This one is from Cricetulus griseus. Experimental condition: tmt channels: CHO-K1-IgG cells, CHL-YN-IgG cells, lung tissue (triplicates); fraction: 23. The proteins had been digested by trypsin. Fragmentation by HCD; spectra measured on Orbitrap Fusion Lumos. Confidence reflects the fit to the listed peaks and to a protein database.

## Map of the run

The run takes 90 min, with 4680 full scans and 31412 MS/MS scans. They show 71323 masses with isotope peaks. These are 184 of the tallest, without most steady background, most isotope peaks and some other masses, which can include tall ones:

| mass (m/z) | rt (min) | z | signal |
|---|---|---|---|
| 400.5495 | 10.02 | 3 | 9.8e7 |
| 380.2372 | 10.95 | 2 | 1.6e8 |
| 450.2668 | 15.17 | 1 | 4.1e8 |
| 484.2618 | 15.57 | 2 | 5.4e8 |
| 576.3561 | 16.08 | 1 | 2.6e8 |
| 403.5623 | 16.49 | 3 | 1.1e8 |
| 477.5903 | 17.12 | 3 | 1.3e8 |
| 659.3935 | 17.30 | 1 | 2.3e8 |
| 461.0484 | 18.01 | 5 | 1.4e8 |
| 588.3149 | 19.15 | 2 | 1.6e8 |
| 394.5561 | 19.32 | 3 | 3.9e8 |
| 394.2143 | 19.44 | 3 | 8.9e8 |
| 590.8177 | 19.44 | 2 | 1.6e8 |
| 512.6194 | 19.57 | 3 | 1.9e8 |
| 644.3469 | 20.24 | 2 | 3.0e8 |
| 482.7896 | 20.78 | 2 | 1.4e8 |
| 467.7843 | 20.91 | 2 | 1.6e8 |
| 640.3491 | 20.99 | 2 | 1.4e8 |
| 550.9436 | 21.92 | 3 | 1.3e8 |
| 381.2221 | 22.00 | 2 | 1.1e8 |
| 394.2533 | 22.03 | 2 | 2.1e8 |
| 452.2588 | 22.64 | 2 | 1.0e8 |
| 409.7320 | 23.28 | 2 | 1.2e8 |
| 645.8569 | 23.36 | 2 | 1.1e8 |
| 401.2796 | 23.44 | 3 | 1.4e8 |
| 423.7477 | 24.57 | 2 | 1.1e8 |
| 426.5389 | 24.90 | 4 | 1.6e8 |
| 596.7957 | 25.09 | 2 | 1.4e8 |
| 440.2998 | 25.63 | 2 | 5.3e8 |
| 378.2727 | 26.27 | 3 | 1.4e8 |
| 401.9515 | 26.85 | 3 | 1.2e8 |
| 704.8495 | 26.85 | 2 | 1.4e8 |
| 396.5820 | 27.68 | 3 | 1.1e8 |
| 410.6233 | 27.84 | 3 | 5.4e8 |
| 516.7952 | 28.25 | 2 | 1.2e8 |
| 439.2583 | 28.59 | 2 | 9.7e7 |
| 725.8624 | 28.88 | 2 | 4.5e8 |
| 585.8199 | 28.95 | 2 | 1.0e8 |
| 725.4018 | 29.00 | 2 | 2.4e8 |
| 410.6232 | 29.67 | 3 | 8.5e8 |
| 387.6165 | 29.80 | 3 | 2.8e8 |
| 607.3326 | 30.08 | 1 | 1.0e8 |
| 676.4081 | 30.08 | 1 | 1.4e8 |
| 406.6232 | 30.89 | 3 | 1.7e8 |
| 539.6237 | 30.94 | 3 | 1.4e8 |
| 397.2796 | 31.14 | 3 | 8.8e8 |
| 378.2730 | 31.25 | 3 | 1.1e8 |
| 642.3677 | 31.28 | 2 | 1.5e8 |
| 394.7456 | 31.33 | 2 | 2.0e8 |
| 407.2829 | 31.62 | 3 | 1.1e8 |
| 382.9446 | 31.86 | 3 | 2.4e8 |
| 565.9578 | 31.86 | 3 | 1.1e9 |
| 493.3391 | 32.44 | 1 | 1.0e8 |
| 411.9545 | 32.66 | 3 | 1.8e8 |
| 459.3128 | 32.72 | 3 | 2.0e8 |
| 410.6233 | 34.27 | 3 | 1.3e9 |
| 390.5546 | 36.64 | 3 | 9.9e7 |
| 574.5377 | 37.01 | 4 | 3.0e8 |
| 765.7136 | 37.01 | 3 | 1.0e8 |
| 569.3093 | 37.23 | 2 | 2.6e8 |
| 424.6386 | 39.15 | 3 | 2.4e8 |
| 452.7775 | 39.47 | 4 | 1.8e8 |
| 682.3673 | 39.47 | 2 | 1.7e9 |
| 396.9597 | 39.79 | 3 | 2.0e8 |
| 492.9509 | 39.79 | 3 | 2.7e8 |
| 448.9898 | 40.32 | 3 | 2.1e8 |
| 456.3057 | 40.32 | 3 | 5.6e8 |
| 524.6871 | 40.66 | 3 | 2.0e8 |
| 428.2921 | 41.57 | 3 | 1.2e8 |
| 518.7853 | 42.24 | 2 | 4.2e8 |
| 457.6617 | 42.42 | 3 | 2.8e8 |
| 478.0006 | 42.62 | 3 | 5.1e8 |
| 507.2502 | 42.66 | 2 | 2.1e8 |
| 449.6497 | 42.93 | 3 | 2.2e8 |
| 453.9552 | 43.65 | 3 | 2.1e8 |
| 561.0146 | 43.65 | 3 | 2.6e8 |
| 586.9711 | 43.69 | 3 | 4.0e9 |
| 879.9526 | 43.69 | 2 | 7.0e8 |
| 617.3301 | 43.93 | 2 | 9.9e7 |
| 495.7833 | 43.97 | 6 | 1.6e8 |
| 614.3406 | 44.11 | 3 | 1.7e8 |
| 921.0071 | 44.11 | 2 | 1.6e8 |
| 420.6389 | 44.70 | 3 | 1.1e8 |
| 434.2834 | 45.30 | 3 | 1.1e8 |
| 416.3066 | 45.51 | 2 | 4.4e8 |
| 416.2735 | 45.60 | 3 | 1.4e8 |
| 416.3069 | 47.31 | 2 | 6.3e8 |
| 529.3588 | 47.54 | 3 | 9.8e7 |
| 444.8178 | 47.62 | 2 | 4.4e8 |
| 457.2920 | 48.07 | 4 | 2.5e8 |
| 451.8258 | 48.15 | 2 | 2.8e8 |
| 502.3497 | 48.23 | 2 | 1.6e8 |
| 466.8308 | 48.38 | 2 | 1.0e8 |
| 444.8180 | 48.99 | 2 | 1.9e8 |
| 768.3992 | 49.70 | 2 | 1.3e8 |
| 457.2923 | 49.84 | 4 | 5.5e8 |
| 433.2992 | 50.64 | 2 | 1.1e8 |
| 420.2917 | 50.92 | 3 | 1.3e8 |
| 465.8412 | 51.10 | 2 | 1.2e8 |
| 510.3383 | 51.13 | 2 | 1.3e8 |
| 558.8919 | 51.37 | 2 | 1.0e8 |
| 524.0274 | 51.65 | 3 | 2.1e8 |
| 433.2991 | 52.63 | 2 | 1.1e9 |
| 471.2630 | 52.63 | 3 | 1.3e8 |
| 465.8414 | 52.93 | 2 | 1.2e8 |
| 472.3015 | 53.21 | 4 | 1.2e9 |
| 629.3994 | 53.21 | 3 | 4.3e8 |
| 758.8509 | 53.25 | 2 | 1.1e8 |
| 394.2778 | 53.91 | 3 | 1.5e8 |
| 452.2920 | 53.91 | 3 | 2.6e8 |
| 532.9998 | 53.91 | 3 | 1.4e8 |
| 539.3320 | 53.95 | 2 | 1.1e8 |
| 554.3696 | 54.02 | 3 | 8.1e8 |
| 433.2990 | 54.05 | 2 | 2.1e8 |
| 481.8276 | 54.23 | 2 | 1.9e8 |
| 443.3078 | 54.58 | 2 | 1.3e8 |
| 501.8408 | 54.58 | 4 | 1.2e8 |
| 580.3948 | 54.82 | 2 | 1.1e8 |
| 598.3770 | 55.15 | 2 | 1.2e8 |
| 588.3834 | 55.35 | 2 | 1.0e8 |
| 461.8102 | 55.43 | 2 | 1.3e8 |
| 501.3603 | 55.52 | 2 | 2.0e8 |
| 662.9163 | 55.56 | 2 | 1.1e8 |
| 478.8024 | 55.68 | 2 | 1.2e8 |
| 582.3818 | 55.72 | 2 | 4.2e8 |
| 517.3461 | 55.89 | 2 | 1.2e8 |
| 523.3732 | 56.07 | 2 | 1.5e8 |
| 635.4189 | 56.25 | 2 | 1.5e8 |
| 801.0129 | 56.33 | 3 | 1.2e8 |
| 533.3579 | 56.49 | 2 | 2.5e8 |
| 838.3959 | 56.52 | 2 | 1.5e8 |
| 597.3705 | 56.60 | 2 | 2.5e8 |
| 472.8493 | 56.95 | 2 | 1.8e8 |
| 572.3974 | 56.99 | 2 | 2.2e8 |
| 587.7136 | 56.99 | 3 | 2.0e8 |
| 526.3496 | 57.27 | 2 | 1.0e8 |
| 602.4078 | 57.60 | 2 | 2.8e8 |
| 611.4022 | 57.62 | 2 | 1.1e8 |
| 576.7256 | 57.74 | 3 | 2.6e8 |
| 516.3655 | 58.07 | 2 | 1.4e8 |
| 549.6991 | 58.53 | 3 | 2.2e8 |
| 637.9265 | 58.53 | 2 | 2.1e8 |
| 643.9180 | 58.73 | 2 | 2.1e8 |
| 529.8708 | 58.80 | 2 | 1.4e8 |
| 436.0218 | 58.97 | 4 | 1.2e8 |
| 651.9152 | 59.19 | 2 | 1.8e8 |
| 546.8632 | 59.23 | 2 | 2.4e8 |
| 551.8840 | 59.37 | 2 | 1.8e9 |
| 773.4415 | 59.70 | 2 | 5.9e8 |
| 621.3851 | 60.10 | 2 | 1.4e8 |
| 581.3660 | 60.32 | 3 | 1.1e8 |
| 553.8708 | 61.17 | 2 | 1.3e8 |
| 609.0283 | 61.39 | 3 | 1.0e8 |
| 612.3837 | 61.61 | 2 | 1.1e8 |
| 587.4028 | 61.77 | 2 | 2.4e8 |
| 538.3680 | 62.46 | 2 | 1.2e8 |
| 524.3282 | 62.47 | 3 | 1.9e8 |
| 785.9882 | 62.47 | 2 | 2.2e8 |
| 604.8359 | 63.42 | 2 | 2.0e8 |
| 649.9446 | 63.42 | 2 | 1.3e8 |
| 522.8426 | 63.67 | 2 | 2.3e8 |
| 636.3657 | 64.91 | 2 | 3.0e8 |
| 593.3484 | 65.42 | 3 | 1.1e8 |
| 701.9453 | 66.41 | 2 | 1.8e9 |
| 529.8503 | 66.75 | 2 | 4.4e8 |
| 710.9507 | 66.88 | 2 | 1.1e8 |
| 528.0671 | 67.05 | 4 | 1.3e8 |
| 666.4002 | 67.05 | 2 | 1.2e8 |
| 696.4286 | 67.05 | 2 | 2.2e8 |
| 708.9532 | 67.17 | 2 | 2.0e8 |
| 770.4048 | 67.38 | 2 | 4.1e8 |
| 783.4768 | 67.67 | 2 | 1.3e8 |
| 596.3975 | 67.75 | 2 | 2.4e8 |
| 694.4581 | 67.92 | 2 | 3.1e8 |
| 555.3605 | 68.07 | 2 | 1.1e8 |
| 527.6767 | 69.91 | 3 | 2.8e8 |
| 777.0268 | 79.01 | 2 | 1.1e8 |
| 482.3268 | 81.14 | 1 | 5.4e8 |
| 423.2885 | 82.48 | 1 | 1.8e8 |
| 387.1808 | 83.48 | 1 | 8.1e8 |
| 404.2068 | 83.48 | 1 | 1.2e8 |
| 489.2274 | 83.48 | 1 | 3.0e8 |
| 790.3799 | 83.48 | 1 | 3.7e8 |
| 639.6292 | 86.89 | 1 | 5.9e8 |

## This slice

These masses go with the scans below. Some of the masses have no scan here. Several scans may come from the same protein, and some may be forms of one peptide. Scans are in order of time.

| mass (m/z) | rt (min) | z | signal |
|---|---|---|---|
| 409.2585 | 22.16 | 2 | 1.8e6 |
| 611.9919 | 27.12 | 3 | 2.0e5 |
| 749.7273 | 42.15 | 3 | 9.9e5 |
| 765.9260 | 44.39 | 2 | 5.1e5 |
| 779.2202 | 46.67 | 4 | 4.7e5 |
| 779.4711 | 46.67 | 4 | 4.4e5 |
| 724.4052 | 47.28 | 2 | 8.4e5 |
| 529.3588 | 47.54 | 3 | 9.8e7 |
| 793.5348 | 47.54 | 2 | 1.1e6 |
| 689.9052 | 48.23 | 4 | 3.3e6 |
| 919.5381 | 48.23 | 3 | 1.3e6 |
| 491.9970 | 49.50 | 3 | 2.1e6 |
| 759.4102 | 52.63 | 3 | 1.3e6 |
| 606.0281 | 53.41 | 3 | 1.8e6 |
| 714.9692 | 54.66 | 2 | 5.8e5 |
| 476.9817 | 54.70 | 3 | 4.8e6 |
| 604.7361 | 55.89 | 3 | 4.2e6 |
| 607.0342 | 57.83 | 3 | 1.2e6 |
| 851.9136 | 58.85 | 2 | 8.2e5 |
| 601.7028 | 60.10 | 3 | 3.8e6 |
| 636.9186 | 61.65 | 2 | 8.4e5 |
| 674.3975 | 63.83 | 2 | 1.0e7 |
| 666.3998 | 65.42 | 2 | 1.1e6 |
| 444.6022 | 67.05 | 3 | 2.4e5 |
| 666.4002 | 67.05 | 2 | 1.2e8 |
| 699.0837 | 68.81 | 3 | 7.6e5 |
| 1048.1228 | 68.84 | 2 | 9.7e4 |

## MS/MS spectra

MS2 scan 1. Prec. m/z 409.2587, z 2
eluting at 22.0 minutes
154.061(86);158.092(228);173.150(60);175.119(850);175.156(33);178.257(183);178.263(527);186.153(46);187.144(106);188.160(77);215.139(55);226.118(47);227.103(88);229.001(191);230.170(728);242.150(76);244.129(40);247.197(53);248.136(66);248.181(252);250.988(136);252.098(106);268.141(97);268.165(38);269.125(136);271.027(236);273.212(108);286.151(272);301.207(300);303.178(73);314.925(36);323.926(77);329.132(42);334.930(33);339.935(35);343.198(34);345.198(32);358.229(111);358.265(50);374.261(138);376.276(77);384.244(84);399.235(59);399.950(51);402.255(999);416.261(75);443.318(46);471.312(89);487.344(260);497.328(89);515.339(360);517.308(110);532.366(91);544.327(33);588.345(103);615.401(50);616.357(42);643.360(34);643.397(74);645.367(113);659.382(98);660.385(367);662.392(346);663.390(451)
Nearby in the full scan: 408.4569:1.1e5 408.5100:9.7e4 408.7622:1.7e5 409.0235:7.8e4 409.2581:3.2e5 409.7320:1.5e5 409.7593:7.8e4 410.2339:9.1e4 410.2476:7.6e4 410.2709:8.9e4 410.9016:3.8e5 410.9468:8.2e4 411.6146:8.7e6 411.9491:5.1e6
Peptide call: unidentified

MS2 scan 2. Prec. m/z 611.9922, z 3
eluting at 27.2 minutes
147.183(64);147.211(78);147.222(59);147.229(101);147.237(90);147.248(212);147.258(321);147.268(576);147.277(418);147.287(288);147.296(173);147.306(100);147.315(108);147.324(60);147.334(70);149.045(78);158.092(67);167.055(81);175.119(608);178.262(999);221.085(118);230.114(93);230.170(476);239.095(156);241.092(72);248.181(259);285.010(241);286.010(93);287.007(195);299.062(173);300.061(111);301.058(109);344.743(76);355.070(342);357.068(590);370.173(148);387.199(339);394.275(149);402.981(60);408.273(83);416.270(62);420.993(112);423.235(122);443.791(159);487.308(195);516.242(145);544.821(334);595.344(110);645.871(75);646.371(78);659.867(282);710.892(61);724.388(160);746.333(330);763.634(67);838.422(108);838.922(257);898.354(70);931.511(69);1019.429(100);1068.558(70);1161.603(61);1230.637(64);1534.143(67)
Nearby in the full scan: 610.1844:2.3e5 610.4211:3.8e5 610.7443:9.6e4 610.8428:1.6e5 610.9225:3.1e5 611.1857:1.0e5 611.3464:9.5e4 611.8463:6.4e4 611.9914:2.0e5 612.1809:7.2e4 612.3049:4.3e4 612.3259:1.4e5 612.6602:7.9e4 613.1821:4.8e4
Peptide call: [TMT6plex]-EK[TMT6plex]VASDTEEPDR [99%]
Peaks accounted for: 175.119 = y1; 387.199 = y3; 516.242 = y4; 746.333 = y6; 1019.429 = y9; 408.273 = b3^2+; 443.791 = b4^2+; 487.308 = b5^2+; 544.821 = b6^2+; 595.344 = b7^2+; 659.867 = b8^2+; 724.388 = b9^2+; 158.092 = y1-NH3; 370.173 = y3-NH3; 230.170 = intact tag

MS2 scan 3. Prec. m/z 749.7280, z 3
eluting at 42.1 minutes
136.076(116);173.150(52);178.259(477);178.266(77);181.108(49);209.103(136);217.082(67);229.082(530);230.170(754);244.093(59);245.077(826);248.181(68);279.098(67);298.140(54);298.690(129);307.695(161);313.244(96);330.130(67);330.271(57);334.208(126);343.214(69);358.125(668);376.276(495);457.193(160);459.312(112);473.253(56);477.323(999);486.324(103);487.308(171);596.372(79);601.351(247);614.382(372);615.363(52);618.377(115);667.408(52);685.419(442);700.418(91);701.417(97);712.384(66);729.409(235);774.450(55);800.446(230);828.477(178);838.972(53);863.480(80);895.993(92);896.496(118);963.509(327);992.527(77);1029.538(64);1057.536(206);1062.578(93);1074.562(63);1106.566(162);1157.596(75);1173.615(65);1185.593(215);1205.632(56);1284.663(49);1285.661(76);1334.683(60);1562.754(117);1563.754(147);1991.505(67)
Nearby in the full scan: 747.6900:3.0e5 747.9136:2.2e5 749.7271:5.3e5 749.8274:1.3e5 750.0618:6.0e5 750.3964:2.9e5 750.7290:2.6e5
Peptide call: [Acetyl]-ADEVNEK[TMT6plex]QVYDAHTK[TMT6plex] [99%]
Peaks accounted for: 376.276 = y1; 477.323 = y2; 614.382 = y3; 307.695 = y3^2+; 685.419 = y4; 343.214 = y4^2+; 800.446 = y5; 963.509 = y6; 1062.578 = y7; 774.450 = y9^2+; 838.972 = y10^2+; 895.993 = y11^2+; 229.082 = b2; 358.125 = b3; 457.193 = b4; 1057.536 = b7; 1185.593 = b8; 1284.663 = b9; 1562.754 = b11; 459.312 = y2-H2O; 596.372 = y3-H2O; 298.690 = y3-H2O^2+; 667.408 = y4-H2O; 334.208 = y4-H2O^2+; 473.253 = y6-H2O^2+; 1173.615 = y8-NH3; 330.130 = a3; 1029.538 = a7; 1157.596 = a8; 181.108 = int AH-CO; 209.103 = int AH; 217.082 = int DE-CO; 244.093 = int NE; 245.077 = int DE; 279.098 = int YD; 486.324 = int K[TMT6plex]Q; 487.308 = int EK[TMT6plex]; 601.351 = int NEK[TMT6plex]; 615.363 = int EK[TMT6plex]Q; 700.418 = int VNEK[TMT6plex]; 729.409 = int NEK[TMT6plex]Q; 136.076 = imm(Y); 230.170 = intact tag; 896.496 = y11^2+ iso1; 1285.661 = b9 iso1; 1563.754 = b11 iso1

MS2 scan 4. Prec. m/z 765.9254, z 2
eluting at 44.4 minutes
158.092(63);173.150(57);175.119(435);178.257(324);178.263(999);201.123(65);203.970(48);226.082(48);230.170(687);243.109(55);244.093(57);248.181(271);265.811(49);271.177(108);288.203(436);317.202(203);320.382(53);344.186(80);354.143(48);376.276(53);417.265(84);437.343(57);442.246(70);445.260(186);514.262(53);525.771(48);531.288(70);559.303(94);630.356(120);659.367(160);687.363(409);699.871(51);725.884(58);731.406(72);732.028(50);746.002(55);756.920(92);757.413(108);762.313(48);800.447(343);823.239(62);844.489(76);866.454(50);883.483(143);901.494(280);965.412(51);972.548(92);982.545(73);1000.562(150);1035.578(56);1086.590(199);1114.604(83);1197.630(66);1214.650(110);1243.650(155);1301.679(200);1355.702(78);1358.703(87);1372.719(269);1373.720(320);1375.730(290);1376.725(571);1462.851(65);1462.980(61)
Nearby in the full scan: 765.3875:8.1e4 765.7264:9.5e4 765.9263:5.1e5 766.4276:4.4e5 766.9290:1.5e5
Peptide call: [TMT6plex]-SQNQLTVNELR [99%]
Peaks accounted for: 175.119 = y1; 288.203 = y2; 531.288 = y4; 630.356 = y5; 731.406 = y6; 844.489 = y7; 972.548 = y8; 1086.590 = y9; 1214.650 = y10; 317.202 = b1; 445.260 = b2; 559.303 = b3; 687.363 = b4; 800.447 = b5; 901.494 = b6; 1000.562 = b7; 1114.604 = b8; 1243.650 = b9; 158.092 = y1-NH3; 271.177 = y2-NH3; 514.262 = y4-NH3; 1197.630 = y10-NH3; 883.483 = b6-H2O; 982.545 = b7-H2O; 417.265 = a2; 659.367 = a4; 756.920 = prec-H2O^2+; 757.413 = prec-NH3^2+; 201.123 = int TV; 226.082 = int NE-H2O; 243.109 = int QN; 244.093 = int NE; 230.170 = intact tag

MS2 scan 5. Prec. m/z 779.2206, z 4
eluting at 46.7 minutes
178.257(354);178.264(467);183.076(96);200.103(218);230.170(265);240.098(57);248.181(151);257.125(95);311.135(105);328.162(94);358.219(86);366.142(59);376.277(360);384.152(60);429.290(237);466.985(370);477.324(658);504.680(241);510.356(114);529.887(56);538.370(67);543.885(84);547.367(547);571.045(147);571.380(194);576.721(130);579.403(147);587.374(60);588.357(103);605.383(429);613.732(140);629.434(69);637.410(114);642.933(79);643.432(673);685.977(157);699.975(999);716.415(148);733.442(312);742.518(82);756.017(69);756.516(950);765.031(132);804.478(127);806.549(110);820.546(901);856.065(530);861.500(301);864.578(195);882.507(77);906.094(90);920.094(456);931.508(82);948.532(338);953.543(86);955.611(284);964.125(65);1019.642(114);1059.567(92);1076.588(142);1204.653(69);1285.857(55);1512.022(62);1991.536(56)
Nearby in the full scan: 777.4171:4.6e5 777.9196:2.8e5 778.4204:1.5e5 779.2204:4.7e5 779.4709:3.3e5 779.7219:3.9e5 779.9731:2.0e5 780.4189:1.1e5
Peptide call: [TMT6plex]-K[TMT6plex]K[TMT6plex]AAAQLLQAQAQQSGAQQTK[TMT6plex] [99%]
Peaks accounted for: 376.277 = y1; 477.324 = y2; 605.383 = y3; 733.442 = y4; 804.478 = y5; 861.500 = y6; 948.532 = y7; 1076.588 = y8; 1204.653 = y9; 543.885 = b4^2+; 579.403 = b5^2+; 1285.857 = b6; 643.432 = b6^2+; 429.290 = b6^3+; 699.975 = b7^2+; 466.985 = b7^3+; 1512.022 = b8; 756.516 = b8^2+; 504.680 = b8^3+; 820.546 = b9^2+; 547.367 = b9^3+; 856.065 = b10^2+; 571.045 = b10^3+; 920.094 = b11^2+; 613.732 = b11^3+; 955.611 = b12^2+; 637.410 = b12^3+; 1019.642 = b13^2+; 587.374 = y3-H2O; 588.357 = y3-NH3; 716.415 = y4-NH3; 358.219 = y4-H2O^2+; 931.508 = y7-NH3; 1059.567 = y8-NH3; 200.103 = int AQ; 257.125 = int QQ; 328.162 = int QAQ; 571.380 = int K[TMT6plex]AAA; 230.170 = intact tag

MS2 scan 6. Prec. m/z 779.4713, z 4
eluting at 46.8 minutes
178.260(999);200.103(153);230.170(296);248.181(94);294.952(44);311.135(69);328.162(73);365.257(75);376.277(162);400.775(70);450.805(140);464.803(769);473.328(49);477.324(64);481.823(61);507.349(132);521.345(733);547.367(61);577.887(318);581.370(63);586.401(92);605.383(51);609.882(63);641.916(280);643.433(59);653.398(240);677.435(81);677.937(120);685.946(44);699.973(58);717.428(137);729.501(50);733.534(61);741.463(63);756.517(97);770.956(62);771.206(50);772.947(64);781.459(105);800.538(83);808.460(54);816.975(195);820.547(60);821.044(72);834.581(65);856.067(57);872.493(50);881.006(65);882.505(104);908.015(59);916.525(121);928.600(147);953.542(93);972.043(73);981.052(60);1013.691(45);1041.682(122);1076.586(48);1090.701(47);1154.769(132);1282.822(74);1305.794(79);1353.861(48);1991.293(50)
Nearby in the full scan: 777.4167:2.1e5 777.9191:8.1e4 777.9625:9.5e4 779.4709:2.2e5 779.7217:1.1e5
Peptide call: [TMT6plex]-K[TMT6plex]AAAQLLQAQAQQSGAQQTK[TMT6plex]K[TMT6plex] with an M+1 precursor [99%]
Peaks accounted for: 376.277 = y1; 733.534 = y2; 834.581 = y3; 481.823 = y4^2+; 1090.701 = y5; 581.370 = y6^2+; 609.882 = y7^2+; 1305.794 = y8; 653.398 = y8^2+; 717.428 = y9^2+; 781.459 = y10^2+; 816.975 = y11^2+; 881.006 = y12^2+; 916.525 = y13^2+; 729.501 = b3; 365.257 = b3^2+; 800.538 = b4; 400.775 = b4^2+; 928.600 = b5; 464.803 = b5^2+; 1041.682 = b6; 521.345 = b6^2+; 1154.769 = b7; 577.887 = b7^2+; 1282.822 = b8; 641.916 = b8^2+; 1353.861 = b9; 677.435 = b9^2+; 741.463 = b10^2+; 772.947 = y10-NH3^2+; 808.460 = y11-NH3^2+; 872.493 = y12-NH3^2+; 908.015 = y13-NH3^2+; 972.043 = y14-NH3^2+; 1013.691 = a6; 200.103 = int AQ; 328.162 = int QAQ; 230.170 = intact tag; 677.937 = b9^2+ iso1

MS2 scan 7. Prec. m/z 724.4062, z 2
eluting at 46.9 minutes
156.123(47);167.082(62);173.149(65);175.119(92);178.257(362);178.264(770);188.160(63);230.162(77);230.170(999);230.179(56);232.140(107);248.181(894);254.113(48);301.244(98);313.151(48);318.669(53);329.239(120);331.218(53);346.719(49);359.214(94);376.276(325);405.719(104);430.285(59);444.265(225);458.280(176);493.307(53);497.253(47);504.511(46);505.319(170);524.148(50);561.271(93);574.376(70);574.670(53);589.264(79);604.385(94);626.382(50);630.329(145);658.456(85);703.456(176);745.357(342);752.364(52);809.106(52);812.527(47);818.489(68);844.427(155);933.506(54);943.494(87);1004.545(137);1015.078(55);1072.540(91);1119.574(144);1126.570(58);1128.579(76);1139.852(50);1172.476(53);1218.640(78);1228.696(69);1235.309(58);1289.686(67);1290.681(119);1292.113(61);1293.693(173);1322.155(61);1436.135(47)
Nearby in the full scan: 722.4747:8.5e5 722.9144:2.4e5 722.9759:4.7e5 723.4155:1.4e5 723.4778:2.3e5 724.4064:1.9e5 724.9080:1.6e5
Peptide call: [TMT6plex]-VDADDVVEK[TMT6plex] [99%]
Peaks accounted for: 376.276 = y1; 505.319 = y2; 604.385 = y3; 703.456 = y4; 818.489 = y5; 933.506 = y6; 1004.545 = y7; 1119.574 = y8; 329.239 = b1; 444.265 = b2; 630.329 = b4; 745.357 = b5; 844.427 = b6; 943.494 = b7; 1072.540 = b8; 301.244 = a1; 230.170 = intact tag

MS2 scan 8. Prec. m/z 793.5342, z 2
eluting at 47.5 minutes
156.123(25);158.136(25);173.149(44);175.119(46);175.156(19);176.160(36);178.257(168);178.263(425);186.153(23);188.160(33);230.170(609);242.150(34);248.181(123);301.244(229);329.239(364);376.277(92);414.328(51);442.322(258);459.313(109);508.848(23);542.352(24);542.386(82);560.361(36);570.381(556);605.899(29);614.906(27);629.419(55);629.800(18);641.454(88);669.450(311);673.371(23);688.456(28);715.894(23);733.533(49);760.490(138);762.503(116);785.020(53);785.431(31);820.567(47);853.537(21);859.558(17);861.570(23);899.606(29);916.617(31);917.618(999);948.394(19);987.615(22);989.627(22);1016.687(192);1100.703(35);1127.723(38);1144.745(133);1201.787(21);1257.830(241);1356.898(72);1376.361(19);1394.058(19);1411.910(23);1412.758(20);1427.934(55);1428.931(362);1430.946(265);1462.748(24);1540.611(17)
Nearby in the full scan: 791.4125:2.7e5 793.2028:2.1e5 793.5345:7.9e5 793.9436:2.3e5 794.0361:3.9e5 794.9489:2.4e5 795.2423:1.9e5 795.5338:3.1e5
Peptide call: [TMT6plex]-VIQVPSK[TMT6plex]K[TMT6plex] [99%]
Peaks accounted for: 376.277 = y1; 733.533 = y2; 820.567 = y3; 917.618 = y4; 459.313 = y4^2+; 1016.687 = y5; 508.848 = y5^2+; 1144.745 = y6; 1257.830 = y7; 629.419 = y7^2+; 329.239 = b1; 442.322 = b2; 570.381 = b3; 669.450 = b4; 853.537 = b6; 605.899 = b7^2+; 899.606 = y4-H2O; 1127.723 = y6-NH3; 301.244 = a1; 414.328 = a2; 542.386 = a3; 641.454 = a4; 785.020 = prec-NH3^2+; 242.150 = int IQ; 542.352 = int PSK[TMT6plex]; 230.170 = intact tag

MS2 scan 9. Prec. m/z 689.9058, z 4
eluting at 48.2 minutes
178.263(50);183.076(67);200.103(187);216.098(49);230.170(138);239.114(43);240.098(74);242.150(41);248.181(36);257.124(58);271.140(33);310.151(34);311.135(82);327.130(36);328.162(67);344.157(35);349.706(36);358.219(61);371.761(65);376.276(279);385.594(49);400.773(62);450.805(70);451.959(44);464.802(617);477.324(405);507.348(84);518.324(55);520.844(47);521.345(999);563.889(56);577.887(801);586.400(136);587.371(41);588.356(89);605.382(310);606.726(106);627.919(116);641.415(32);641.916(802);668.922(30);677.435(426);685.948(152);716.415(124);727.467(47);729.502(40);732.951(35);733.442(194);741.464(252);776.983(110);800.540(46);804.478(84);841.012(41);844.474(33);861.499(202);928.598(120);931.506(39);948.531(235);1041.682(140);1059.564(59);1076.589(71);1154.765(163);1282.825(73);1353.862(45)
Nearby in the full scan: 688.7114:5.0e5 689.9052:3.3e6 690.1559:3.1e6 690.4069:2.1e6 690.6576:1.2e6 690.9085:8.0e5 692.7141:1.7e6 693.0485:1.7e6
Compared with scan 5, this peptide measures about 357.26 Da lighter. The peaks in common include scan 5's y1, y2, y3, y4, y5, y6, y7 and y8. Moved by the same mass, divided by the ion's charge: scan 5's b5^2+ to 400.773 (b4^2+ here), b6 to 928.598 (b5 here), b6^2+ to 464.802 (b5^2+ here), b7^2+ to 521.345 (b6^2+ here), b8 to 1154.765 (b7 here).
Peptide call: [TMT6plex]-K[TMT6plex]AAAQLLQAQAQQSGAQQTK[TMT6plex] [99%]
Peaks accounted for: 376.276 = y1; 477.324 = y2; 605.382 = y3; 733.442 = y4; 804.478 = y5; 861.499 = y6; 948.531 = y7; 1076.589 = y8; 729.502 = b3; 800.540 = b4; 400.773 = b4^2+; 928.598 = b5; 464.802 = b5^2+; 1041.682 = b6; 521.345 = b6^2+; 1154.765 = b7; 577.887 = b7^2+; 1282.825 = b8; 641.916 = b8^2+; 1353.862 = b9; 677.435 = b9^2+; 741.464 = b10^2+; 776.983 = b11^2+; 841.012 = b12^2+; 587.371 = y3-H2O; 588.356 = y3-NH3; 716.415 = y4-NH3; 358.219 = y4-H2O^2+; 844.474 = y6-NH3; 931.506 = y7-NH3; 1059.564 = y8-NH3; 668.922 = b9-NH3^2+; 732.951 = b10-NH3^2+; 200.103 = int AQ; 216.098 = int QS; 242.150 = int QL; 257.124 = int QQ; 271.140 = int AAQ; 328.162 = int QAQ; 344.157 = int QQS; 230.170 = intact tag

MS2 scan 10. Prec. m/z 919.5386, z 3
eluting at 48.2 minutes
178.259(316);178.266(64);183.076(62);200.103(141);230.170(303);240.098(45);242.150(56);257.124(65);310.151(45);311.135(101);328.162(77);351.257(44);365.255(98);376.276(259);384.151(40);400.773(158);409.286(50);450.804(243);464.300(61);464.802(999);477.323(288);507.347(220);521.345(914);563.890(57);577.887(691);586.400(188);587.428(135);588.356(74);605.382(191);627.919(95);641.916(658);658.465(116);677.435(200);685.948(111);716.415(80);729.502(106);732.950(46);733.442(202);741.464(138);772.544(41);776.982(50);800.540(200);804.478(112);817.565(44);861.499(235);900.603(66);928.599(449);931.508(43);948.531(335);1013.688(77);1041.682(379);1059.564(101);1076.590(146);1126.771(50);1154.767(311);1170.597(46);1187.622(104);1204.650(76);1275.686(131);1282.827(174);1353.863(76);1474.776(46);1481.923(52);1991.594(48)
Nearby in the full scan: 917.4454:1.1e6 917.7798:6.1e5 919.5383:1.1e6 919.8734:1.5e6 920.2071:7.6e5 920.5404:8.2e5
The same neutral mass as scan 9, at another charge and at about the same time. Shared peaks include scan 9's y1, y2, y3, y4, y5, y6, y7 and y8.
Peptide call: [TMT6plex]-K[TMT6plex]AAAQLLQAQAQQSGAQQTK[TMT6plex] [99%]
Peaks accounted for: 376.276 = y1; 477.323 = y2; 605.382 = y3; 733.442 = y4; 804.478 = y5; 861.499 = y6; 948.531 = y7; 1076.590 = y8; 1204.650 = y9; 1275.686 = y10; 1474.776 = y12; 587.428 = b1; 658.465 = b2; 729.502 = b3; 365.255 = b3^2+; 800.540 = b4; 400.773 = b4^2+; 928.599 = b5; 464.802 = b5^2+; 1041.682 = b6; 521.345 = b6^2+; 1154.767 = b7; 577.887 = b7^2+; 1282.827 = b8; 641.916 = b8^2+; 1353.863 = b9; 677.435 = b9^2+; 1481.923 = b10; 741.464 = b10^2+; 776.982 = b11^2+; 588.356 = y3-NH3; 716.415 = y4-NH3; 931.508 = y7-NH3; 1059.564 = y8-NH3; 1187.622 = y9-NH3; 732.950 = b10-NH3^2+; 772.544 = a4; 900.603 = a5; 1013.688 = a6; 1126.771 = a7; 200.103 = int AQ; 242.150 = int QL; 257.124 = int QQ; 328.162 = int QAQ; 230.170 = intact tag

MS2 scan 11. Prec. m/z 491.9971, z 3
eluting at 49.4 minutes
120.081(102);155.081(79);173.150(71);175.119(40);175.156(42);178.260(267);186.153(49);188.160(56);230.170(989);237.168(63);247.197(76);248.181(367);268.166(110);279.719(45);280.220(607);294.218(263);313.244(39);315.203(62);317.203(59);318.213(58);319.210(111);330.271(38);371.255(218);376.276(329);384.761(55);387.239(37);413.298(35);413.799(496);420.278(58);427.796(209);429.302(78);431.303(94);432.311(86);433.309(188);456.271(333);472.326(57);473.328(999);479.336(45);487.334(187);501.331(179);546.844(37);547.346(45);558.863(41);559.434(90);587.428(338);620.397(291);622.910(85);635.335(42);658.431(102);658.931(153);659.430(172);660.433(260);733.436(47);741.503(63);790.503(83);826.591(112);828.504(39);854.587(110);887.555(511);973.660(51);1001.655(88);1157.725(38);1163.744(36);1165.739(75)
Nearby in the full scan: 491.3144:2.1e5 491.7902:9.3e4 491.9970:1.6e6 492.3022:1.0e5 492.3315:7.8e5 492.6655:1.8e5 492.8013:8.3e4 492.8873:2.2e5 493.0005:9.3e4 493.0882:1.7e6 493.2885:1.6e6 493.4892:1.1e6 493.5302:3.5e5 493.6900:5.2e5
Peptide call: [TMT6plex]-K[TMT6plex]PGIFPK[TMT6plex] [99%]
Peaks accounted for: 376.276 = y1; 473.328 = y2; 237.168 = y2^2+; 620.397 = y3; 790.503 = y5; 887.555 = y6; 587.428 = b1; 294.218 = b1^2+; 741.503 = b3; 371.255 = b3^2+; 854.587 = b4; 427.796 = b4^2+; 1001.655 = b5; 501.331 = b5^2+; 387.239 = y5-NH3^2+; 559.434 = a1; 826.591 = a4; 973.660 = a5; 268.166 = int PGI; 120.081 = imm(F); 230.170 = intact tag

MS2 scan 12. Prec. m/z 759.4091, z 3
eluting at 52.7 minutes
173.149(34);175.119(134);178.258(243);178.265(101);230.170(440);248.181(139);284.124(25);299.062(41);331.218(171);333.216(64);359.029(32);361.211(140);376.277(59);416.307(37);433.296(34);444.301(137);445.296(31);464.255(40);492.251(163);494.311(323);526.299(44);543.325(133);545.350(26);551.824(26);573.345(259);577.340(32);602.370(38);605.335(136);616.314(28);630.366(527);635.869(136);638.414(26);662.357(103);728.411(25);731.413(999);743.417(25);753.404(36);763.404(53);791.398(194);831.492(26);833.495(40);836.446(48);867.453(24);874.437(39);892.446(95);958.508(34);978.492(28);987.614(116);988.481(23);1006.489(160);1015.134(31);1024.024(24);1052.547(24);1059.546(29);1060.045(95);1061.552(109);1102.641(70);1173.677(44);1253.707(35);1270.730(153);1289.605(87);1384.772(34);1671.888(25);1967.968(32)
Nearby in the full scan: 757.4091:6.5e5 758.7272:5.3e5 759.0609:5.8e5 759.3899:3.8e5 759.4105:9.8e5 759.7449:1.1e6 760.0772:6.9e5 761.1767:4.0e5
Peptide call: [TMT6plex]-MMLGETNPADSK[TMT6plex]PGTIR [99%]
Peaks accounted for: 175.119 = y1; 543.325 = y5; 987.614 = y7; 494.311 = y7^2+; 1102.641 = y8; 551.824 = y8^2+; 1173.677 = y9; 1270.730 = y10; 635.869 = y10^2+; 1384.772 = y11; 743.417 = y12^2+; 1671.888 = y14; 836.446 = y14^2+; 958.508 = y16^2+; 361.211 = b1; 492.251 = b2; 605.335 = b3; 662.357 = b4; 791.398 = b5; 892.446 = b6; 1006.489 = b7; 1289.605 = b10; 867.453 = b12^2+; 526.299 = y5-NH3; 1253.707 = y10-NH3; 874.437 = b6-H2O; 988.481 = b7-H2O; 333.216 = a1; 464.255 = a2; 577.340 = a3; 763.404 = a5; 978.492 = a7; 753.404 = prec-H2O^3+; 284.124 = int PAD; 445.296 = int SK[TMT6plex]; 728.411 = int PADSK[TMT6plex]; 230.170 = intact tag

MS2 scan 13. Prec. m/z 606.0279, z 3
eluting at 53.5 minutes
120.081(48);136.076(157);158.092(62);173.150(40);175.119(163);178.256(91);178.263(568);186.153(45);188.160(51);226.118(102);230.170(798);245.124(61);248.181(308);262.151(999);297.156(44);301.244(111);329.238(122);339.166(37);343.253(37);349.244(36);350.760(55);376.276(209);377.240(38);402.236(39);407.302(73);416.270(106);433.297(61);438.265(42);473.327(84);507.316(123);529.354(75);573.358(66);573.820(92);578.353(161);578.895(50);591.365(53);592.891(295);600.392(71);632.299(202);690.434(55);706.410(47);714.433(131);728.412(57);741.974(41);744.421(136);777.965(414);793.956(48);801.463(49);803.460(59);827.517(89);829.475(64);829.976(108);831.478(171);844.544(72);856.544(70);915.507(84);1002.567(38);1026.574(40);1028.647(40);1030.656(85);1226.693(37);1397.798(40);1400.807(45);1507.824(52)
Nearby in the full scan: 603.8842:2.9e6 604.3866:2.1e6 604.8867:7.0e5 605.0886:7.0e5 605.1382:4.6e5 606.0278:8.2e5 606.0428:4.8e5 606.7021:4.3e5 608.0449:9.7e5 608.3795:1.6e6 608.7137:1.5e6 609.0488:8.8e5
Peptide call: [TMT6plex]-VSLANLK[TMT6plex]PSADSR [99%]
Peaks accounted for: 175.119 = y1; 262.151 = y2; 632.299 = y6; 1400.807 = y11; 744.421 = y12^2+; 329.238 = b1; 416.270 = b2; 529.354 = b3; 600.392 = b4; 714.433 = b5; 827.517 = b6; 592.891 = b7^2+; 777.965 = b11^2+; 158.092 = y1-NH3; 245.124 = y2-NH3; 301.244 = a1; 230.170 = intact tag

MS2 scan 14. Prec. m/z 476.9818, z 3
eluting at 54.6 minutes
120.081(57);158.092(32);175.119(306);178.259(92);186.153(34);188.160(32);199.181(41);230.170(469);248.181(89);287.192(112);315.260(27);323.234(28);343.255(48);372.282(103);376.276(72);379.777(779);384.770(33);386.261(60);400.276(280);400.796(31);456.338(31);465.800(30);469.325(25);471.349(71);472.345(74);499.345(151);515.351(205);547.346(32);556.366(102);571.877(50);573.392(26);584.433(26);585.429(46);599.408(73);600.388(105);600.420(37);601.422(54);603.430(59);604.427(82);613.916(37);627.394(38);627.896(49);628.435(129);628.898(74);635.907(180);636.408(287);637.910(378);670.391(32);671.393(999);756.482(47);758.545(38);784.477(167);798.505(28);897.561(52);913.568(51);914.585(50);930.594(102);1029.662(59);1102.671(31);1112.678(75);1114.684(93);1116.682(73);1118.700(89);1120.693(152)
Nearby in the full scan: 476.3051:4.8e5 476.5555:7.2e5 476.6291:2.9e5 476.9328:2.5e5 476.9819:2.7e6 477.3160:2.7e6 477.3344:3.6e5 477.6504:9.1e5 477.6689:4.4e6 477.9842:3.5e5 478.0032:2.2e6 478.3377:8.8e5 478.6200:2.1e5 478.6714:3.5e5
Peptide call: [TMT6plex]-GLVGDIIK[TMT6plex]R [99%]
Peaks accounted for: 175.119 = y1; 323.234 = y3^2+; 758.545 = y4; 379.777 = y4^2+; 930.594 = y6; 465.800 = y6^2+; 1029.662 = y7; 571.877 = y8^2+; 287.192 = b1; 400.276 = b2; 499.345 = b3; 556.366 = b4; 671.393 = b5; 784.477 = b6; 897.561 = b7; 158.092 = y1-NH3; 515.351 = y2-NH3; 628.435 = y3-NH3; 913.568 = y6-NH3; 372.282 = a2; 471.349 = a3; 756.482 = a6; 584.433 = int IIK[TMT6plex]; 230.170 = intact tag

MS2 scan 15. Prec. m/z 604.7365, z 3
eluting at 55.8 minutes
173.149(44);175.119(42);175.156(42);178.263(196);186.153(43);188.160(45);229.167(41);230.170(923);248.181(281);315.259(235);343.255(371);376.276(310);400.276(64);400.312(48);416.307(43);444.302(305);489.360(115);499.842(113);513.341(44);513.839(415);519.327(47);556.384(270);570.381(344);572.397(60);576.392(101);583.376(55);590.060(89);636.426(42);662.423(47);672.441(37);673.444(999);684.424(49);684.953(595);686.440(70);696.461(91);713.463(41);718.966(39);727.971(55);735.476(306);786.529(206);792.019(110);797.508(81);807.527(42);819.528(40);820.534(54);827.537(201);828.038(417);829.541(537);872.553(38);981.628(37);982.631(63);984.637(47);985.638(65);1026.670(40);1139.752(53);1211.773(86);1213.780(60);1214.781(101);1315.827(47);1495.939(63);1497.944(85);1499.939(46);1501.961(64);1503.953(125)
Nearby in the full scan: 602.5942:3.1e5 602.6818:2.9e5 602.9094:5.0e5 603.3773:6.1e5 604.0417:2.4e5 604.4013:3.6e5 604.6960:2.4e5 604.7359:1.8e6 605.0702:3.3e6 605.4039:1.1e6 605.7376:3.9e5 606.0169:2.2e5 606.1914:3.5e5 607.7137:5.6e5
Peptide call: [TMT6plex]-ITPQK[TMT6plex]LPSLK[TMT6plex] [99%]
Peaks accounted for: 376.276 = y1; 489.360 = y2; 576.392 = y3; 673.444 = y4; 786.529 = y5; 572.397 = y6^2+; 636.426 = y7^2+; 684.953 = y8^2+; 735.476 = y9^2+; 343.255 = b1; 444.302 = b2; 1026.670 = b5; 513.839 = b5^2+; 1139.752 = b6; 570.381 = b6^2+; 662.423 = b8^2+; 718.966 = b9^2+; 315.259 = a1; 416.307 = a2; 583.376 = int PQK[TMT6plex]; 684.424 = int TPQK[TMT6plex]; 696.461 = int PQK[TMT6plex]L; 230.170 = intact tag

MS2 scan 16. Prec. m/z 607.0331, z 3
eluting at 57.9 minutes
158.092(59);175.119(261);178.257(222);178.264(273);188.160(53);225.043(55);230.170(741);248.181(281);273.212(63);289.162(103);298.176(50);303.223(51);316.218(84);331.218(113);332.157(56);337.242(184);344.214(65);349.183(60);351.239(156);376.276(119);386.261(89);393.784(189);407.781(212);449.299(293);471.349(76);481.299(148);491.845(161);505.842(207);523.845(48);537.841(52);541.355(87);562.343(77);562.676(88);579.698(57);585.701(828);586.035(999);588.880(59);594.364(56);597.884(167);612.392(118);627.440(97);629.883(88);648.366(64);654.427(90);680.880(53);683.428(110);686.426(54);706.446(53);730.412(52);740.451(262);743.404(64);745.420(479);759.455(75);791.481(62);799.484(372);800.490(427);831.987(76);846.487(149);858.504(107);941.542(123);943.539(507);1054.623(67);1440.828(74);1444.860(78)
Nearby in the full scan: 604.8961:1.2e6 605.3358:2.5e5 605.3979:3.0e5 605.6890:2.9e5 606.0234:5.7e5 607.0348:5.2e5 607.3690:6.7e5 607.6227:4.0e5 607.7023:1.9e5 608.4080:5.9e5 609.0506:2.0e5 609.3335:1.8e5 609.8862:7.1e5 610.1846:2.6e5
Peptide call: [TMT6plex]-NK[TMT6plex]LM[Oxidation]LPSLVSSR [99%]
Peaks accounted for: 175.119 = y1; 349.183 = y3; 648.366 = y6; 745.420 = y7; 858.504 = y8; 344.214 = b1; 351.239 = b2^2+; 407.781 = b3^2+; 481.299 = b4^2+; 537.841 = b5^2+; 629.883 = b7^2+; 686.426 = b8^2+; 158.092 = y1-NH3; 332.157 = y3-NH3; 941.542 = y9-CH4SO; 1054.623 = y10-CH4SO; 316.218 = a1; 585.701 = prec-CH4SO^3+; 230.170 = intact tag; 586.035 = prec-CH4SO^3+ iso1

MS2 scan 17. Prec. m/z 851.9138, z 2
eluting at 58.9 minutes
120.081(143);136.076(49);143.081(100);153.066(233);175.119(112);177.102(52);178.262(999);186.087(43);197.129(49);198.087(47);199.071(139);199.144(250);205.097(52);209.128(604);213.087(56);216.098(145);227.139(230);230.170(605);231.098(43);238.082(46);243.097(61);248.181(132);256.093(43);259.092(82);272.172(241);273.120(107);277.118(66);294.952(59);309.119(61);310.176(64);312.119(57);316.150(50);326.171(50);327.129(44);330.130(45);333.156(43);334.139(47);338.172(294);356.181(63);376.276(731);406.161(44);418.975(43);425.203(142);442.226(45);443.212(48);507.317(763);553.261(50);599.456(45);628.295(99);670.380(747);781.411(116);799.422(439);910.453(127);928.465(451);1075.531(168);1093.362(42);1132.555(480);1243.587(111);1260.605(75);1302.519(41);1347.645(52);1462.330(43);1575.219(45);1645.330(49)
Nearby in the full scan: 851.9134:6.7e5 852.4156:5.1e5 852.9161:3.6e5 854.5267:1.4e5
Peptide call: unidentified

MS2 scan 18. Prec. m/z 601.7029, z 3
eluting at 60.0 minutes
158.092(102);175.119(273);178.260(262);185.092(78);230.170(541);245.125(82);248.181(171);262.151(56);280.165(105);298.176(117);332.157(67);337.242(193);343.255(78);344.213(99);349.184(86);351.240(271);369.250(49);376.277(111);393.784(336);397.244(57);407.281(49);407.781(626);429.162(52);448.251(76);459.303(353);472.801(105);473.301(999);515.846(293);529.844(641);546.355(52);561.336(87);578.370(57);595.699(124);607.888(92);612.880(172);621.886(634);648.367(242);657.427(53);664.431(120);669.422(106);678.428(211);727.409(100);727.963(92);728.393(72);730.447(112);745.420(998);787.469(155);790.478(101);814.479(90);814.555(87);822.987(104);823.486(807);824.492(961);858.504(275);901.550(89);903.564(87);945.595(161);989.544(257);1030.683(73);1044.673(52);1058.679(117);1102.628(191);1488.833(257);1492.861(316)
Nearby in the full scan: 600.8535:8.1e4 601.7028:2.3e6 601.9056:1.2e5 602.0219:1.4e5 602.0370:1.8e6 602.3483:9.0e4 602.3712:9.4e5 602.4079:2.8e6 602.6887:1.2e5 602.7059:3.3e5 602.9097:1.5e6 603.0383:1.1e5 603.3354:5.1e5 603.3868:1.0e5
Relative to scan 16, the neutral mass is about 15.99 Da lighter. The peaks in common include that scan's b1, b2^2+, b3^2+, y1, y3, y6, y7 and y8. Shifted by that mass, divided by the ion's charge: that scan's b4^2+ to 473.301, b5^2+ to 529.844, b7^2+ to 621.886, b8^2+ to 678.428.
Peptide call: [TMT6plex]-NK[TMT6plex]LMLPSLVSSR [99%]
Peaks accounted for: 175.119 = y1; 262.151 = y2; 349.184 = y3; 448.251 = y4; 561.336 = y5; 648.367 = y6; 745.420 = y7; 858.504 = y8; 989.544 = y9; 1102.628 = y10; 730.447 = y11^2+; 344.213 = b1; 351.240 = b2^2+; 814.555 = b3; 407.781 = b3^2+; 945.595 = b4; 473.301 = b4^2+; 1058.679 = b5; 529.844 = b5^2+; 578.370 = b6^2+; 621.886 = b7^2+; 678.428 = b8^2+; 727.963 = b9^2+; 158.092 = y1-NH3; 245.125 = y2-NH3; 332.157 = y3-NH3; 727.409 = y7-H2O; 728.393 = y7-NH3; 612.880 = b7-H2O^2+; 669.422 = b8-H2O^2+; 1030.683 = a5; 595.699 = prec-H2O^3+; 185.092 = int PS; 280.165 = int LPS-H2O; 298.176 = int LPS; 397.244 = int PSLV; 230.170 = intact tag

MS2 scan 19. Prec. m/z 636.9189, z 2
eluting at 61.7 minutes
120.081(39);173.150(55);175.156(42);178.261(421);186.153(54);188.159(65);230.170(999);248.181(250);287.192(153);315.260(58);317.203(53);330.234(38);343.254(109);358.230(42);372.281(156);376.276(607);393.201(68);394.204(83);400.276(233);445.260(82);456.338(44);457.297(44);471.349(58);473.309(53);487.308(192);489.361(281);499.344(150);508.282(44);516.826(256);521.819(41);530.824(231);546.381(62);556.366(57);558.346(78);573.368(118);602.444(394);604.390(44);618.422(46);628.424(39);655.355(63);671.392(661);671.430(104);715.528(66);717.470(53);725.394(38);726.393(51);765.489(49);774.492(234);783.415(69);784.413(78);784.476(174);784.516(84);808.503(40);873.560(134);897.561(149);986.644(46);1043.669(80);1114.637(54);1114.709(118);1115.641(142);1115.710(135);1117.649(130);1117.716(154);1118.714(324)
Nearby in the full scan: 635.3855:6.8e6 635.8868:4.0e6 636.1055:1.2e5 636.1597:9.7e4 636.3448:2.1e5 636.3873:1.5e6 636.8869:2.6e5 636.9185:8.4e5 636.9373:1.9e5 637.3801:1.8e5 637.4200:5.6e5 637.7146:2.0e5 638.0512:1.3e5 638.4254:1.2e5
Relative to scan 14, this peptide measures about 156.10 Da lighter. Recurring here: that scan's b1, b2, b3, b4, b5, b6 and b7. Shifted by that mass: scan 14's y4 to 602.444 (y3 here), y6 to 774.492 (y5 here), y7 to 873.560 (y6 here).
Peptide call: [TMT6plex]-GLVGDIIK[TMT6plex] [99%]
Peaks accounted for: 376.276 = y1; 489.361 = y2; 602.444 = y3; 717.470 = y4; 774.492 = y5; 873.560 = y6; 986.644 = y7; 287.192 = b1; 400.276 = b2; 499.344 = b3; 556.366 = b4; 671.392 = b5; 784.476 = b6; 897.561 = b7; 372.281 = a2; 471.349 = a3; 230.170 = intact tag

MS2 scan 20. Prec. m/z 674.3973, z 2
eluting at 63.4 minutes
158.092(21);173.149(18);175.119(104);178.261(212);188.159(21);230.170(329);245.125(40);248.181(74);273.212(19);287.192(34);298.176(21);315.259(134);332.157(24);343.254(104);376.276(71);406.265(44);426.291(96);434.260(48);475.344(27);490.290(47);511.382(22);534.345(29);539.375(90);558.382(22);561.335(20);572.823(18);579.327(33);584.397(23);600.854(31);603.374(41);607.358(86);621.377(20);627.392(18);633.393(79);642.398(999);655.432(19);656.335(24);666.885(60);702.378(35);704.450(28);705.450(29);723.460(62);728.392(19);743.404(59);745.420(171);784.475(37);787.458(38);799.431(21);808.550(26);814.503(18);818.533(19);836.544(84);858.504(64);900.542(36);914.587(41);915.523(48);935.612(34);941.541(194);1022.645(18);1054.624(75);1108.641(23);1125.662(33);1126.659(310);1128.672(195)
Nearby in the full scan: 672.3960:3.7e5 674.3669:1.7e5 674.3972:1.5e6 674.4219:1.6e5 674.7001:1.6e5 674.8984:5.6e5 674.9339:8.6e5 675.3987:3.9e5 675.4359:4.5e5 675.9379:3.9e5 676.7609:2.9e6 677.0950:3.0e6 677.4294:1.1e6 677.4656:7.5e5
Compared with scan 16, this peptide measures about 471.30 Da lighter. Recurring here: scan 16's y1, y7 and y8.
Peptide call: [TMT6plex]-LM[Oxidation]LPSLVSSR [99%]
Peaks accounted for: 175.119 = y1; 561.335 = y5; 745.420 = y7; 858.504 = y8; 343.254 = b1; 490.290 = b2; 603.374 = b3; 787.458 = b5; 900.542 = b6; 158.092 = y1-NH3; 245.125 = y2-NH3; 332.157 = y3-NH3; 728.392 = y7-NH3; 941.541 = y9-CH4SO; 426.291 = b2-CH4SO; 539.375 = b3-CH4SO; 723.460 = b5-CH4SO; 836.544 = b6-CH4SO; 935.612 = b7-CH4SO; 1022.645 = b8-CH4SO; 315.259 = a1; 642.398 = prec-CH4SO^2+; 230.170 = intact tag

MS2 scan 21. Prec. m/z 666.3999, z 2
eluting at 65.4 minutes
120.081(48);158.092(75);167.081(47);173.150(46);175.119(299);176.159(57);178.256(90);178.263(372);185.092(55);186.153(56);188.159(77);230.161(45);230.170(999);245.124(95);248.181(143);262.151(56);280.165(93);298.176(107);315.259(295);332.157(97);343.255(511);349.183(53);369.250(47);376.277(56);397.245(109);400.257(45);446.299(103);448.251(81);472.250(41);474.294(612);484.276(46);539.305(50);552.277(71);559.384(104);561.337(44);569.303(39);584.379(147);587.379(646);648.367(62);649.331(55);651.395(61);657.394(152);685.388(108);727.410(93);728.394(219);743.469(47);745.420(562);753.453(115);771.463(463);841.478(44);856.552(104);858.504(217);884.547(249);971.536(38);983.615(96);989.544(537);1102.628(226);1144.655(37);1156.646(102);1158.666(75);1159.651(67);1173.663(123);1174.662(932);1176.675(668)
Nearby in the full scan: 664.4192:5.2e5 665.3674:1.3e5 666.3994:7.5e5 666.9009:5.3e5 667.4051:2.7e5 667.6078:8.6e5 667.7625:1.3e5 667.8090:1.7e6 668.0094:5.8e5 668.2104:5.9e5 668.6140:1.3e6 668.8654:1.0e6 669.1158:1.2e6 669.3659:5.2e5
Relative to scan 20, the neutral mass is about 15.99 Da lighter. The peaks in common include that scan's b1, y1, y5, y7 and y8. Moved by the same mass: scan 20's b2 to 474.294, b3 to 587.379, b5 to 771.463, b6 to 884.547.
Peptide call: [TMT6plex]-LMLPSLVSSR [99%]
Peaks accounted for: 175.119 = y1; 262.151 = y2; 349.183 = y3; 448.251 = y4; 561.337 = y5; 648.367 = y6; 745.420 = y7; 858.504 = y8; 989.544 = y9; 343.255 = b1; 474.294 = b2; 587.379 = b3; 771.463 = b5; 884.547 = b6; 983.615 = b7; 158.092 = y1-NH3; 245.124 = y2-NH3; 332.157 = y3-NH3; 727.410 = y7-H2O; 728.394 = y7-NH3; 841.478 = y8-NH3; 971.536 = y9-H2O; 753.453 = b5-H2O; 315.259 = a1; 446.299 = a2; 559.384 = a3; 743.469 = a5; 856.552 = a6; 657.394 = prec-H2O^2+; 167.081 = int PS-H2O; 185.092 = int PS; 280.165 = int LPS-H2O; 298.176 = int LPS; 397.245 = int PSLV; 484.276 = int PSLVS; 230.170 = intact tag

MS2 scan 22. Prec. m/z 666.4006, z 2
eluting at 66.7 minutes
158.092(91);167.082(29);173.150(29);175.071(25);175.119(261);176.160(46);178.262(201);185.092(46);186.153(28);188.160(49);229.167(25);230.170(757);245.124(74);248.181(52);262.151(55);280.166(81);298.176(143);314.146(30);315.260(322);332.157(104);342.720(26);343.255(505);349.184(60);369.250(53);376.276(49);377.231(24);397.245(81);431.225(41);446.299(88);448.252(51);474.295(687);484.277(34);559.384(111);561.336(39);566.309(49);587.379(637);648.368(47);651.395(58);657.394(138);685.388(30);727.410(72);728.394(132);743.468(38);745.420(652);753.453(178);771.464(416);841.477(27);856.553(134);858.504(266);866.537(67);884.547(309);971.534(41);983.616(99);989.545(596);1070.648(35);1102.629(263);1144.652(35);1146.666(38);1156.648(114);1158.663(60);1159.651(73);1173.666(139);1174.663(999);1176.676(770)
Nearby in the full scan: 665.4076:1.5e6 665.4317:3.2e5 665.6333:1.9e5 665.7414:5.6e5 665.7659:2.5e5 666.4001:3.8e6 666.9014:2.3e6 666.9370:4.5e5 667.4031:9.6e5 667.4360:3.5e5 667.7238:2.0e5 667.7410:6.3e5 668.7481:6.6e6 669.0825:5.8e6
The same precursor as scan 21. Recurring here: scan 21's y2, y3, y4, y5, y6, y7, y8 and y9.
Peptide call: [TMT6plex]-LMLPSLVSSR [99%]
Peaks accounted for: 175.119 = y1; 262.151 = y2; 349.184 = y3; 448.252 = y4; 561.336 = y5; 648.368 = y6; 745.420 = y7; 858.504 = y8; 989.545 = y9; 343.255 = b1; 474.295 = b2; 587.379 = b3; 771.464 = b5; 884.547 = b6; 983.616 = b7; 1070.648 = b8; 158.092 = y1-NH3; 245.124 = y2-NH3; 332.157 = y3-NH3; 431.225 = y4-NH3; 727.410 = y7-H2O; 728.394 = y7-NH3; 841.477 = y8-NH3; 971.534 = y9-H2O; 753.453 = b5-H2O; 866.537 = b6-H2O; 315.260 = a1; 446.299 = a2; 559.384 = a3; 743.468 = a5; 856.553 = a6; 657.394 = prec-H2O^2+; 167.082 = int PS-H2O; 175.071 = int SS; 185.092 = int PS; 280.166 = int LPS-H2O; 298.176 = int LPS; 397.245 = int PSLV; 484.277 = int PSLVS; 230.170 = intact tag

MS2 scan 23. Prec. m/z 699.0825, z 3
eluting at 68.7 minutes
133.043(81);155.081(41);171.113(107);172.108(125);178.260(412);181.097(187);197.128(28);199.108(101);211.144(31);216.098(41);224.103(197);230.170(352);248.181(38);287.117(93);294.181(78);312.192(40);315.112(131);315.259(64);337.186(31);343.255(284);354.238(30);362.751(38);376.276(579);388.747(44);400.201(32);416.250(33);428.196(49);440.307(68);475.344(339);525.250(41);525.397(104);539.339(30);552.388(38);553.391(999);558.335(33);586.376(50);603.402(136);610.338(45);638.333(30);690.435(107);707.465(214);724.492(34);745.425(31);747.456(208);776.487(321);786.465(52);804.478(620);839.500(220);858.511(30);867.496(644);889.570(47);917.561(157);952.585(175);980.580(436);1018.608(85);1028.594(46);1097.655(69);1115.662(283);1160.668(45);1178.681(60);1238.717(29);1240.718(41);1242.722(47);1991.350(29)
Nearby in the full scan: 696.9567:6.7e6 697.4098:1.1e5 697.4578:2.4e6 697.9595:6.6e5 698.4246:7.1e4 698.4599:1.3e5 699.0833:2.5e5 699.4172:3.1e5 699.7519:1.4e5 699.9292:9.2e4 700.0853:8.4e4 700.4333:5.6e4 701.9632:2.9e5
Peptide call: [TMT6plex]-LPLPGC[Carbamidomethyl]LPTLGGSQVK[TMT6plex] [99%]
Peaks accounted for: 376.276 = y1; 475.344 = y2; 603.402 = y3; 690.435 = y4; 747.456 = y5; 804.478 = y6; 917.561 = y7; 1018.608 = y8; 1115.662 = y9; 558.335 = y9^2+; 343.255 = b1; 440.307 = b2; 553.391 = b3; 707.465 = b5; 867.496 = b6; 980.580 = b7; 1178.681 = b9; 586.376 = y3-NH3; 786.465 = y6-H2O; 1097.655 = y9-H2O; 1160.668 = b9-H2O; 315.259 = a1; 525.397 = a3; 839.500 = a6; 952.585 = a7; 155.081 = int PG; 171.113 = int LG; 181.097 = int PT-H2O; 199.108 = int PT; 211.144 = int PL; 216.098 = int SQ; 294.181 = int LPT-H2O; 312.192 = int LPT; 315.112 = int PGC[Carbamidomethyl]; 428.196 = int LPGC[Carbamidomethyl]; 525.250 = int PLPGC[Carbamidomethyl]; 638.333 = int PLPGC[Carbamidomethyl]L; 133.043 = imm(C(cam)); 230.170 = intact tag

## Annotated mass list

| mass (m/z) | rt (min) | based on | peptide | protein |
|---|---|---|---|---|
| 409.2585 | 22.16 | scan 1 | unknown | - |
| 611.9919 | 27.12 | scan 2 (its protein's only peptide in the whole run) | [TMT6plex]-EK[TMT6plex]VASDTEEPDR | Rere (rests on one peptide) |
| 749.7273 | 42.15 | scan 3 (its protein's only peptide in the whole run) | [Acetyl]-ADEVNEK[TMT6plex]QVYDAHTK[TMT6plex] | Cav1 (rests on one peptide) |
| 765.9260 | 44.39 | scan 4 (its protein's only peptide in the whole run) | [TMT6plex]-SQNQLTVNELR | Kdm5b (rests on one peptide) |
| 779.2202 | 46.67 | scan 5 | [TMT6plex]-K[TMT6plex]K[TMT6plex]AAAQLLQAQAQQSGAQQTK[TMT6plex] | Septin11 |
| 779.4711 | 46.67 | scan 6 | [TMT6plex]-K[TMT6plex]AAAQLLQAQAQQSGAQQTK[TMT6plex]K[TMT6plex] with an M+1 precursor | Septin11 |
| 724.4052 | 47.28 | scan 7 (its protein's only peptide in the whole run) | [TMT6plex]-VDADDVVEK[TMT6plex] | Fam102b (rests on one peptide) |
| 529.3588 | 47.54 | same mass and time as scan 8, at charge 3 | [TMT6plex]-VIQVPSK[TMT6plex]K[TMT6plex] | Methanethiol oxidase (A0A2Z6L8N0) |
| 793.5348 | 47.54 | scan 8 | [TMT6plex]-VIQVPSK[TMT6plex]K[TMT6plex] | Methanethiol oxidase (A0A2Z6L8N0) |
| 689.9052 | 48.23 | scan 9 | [TMT6plex]-K[TMT6plex]AAAQLLQAQAQQSGAQQTK[TMT6plex] | Septin11 |
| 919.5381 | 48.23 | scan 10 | [TMT6plex]-K[TMT6plex]AAAQLLQAQAQQSGAQQTK[TMT6plex] | Septin11 |
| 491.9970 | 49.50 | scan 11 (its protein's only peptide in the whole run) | [TMT6plex]-K[TMT6plex]PGIFPK[TMT6plex] | Larp7 (rests on one peptide) |
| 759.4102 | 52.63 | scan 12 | [TMT6plex]-MMLGETNPADSK[TMT6plex]PGTIR | Nucleoside diphosphate kinase (G3HBD3) |
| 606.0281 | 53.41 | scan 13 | [TMT6plex]-VSLANLK[TMT6plex]PSADSR | Mrpl15 |
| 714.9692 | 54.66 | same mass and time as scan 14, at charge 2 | [TMT6plex]-GLVGDIIK[TMT6plex]R | Nucleoside diphosphate kinase (G3HBD3) |
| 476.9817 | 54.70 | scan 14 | [TMT6plex]-GLVGDIIK[TMT6plex]R | Nucleoside diphosphate kinase (G3HBD3) |
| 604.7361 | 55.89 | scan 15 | [TMT6plex]-ITPQK[TMT6plex]LPSLK[TMT6plex] | Ap3m1 |
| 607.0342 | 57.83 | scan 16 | [TMT6plex]-NK[TMT6plex]LM[Oxidation]LPSLVSSR | Methanethiol oxidase (A0A2Z6L8N0) |
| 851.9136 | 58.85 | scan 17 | unknown | - |
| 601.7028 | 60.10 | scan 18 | [TMT6plex]-NK[TMT6plex]LMLPSLVSSR | Methanethiol oxidase (A0A2Z6L8N0) |
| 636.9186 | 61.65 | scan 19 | [TMT6plex]-GLVGDIIK[TMT6plex] | Nucleoside diphosphate kinase (G3HBD3) |
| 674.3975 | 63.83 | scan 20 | [TMT6plex]-LM[Oxidation]LPSLVSSR | Methanethiol oxidase (A0A2Z6L8N0) |
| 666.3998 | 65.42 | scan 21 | [TMT6plex]-LMLPSLVSSR | Methanethiol oxidase (A0A2Z6L8N0) |
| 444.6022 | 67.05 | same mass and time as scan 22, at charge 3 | [TMT6plex]-LMLPSLVSSR | Methanethiol oxidase (A0A2Z6L8N0) |
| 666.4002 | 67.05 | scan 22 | [TMT6plex]-LMLPSLVSSR | Methanethiol oxidase (A0A2Z6L8N0) |
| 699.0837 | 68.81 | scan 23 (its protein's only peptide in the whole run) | [TMT6plex]-LPLPGC[Carbamidomethyl]LPTLGGSQVK[TMT6plex] | R3H domain-containing protein C19orf22 (G3HF52) (rests on one peptide) |
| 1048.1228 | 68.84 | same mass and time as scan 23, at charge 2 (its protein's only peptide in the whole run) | [TMT6plex]-LPLPGC[Carbamidomethyl]LPTLGGSQVK[TMT6plex] | R3H domain-containing protein C19orf22 (G3HF52) (rests on one peptide) |

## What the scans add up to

- Scans 5, 6, 9 and 10: 3 peptides of Septin (Septin11, A0A9J7J874). These scans cover residues 400-421 of its 464 residues.
- Scans 8, 16, 18, 20, 21 and 22: 3 peptides of Methanethiol oxidase (H671_1g1427, A0A2Z6L8N0). These scans cover residues 155-166 and 394-401 of its 576 residues.
- Scans 12, 14 and 19: 3 peptides of Nucleoside diphosphate kinase (LOC100765627, G3HBD3). These scans cover residues 19-27 and 89-105 of its 152 residues.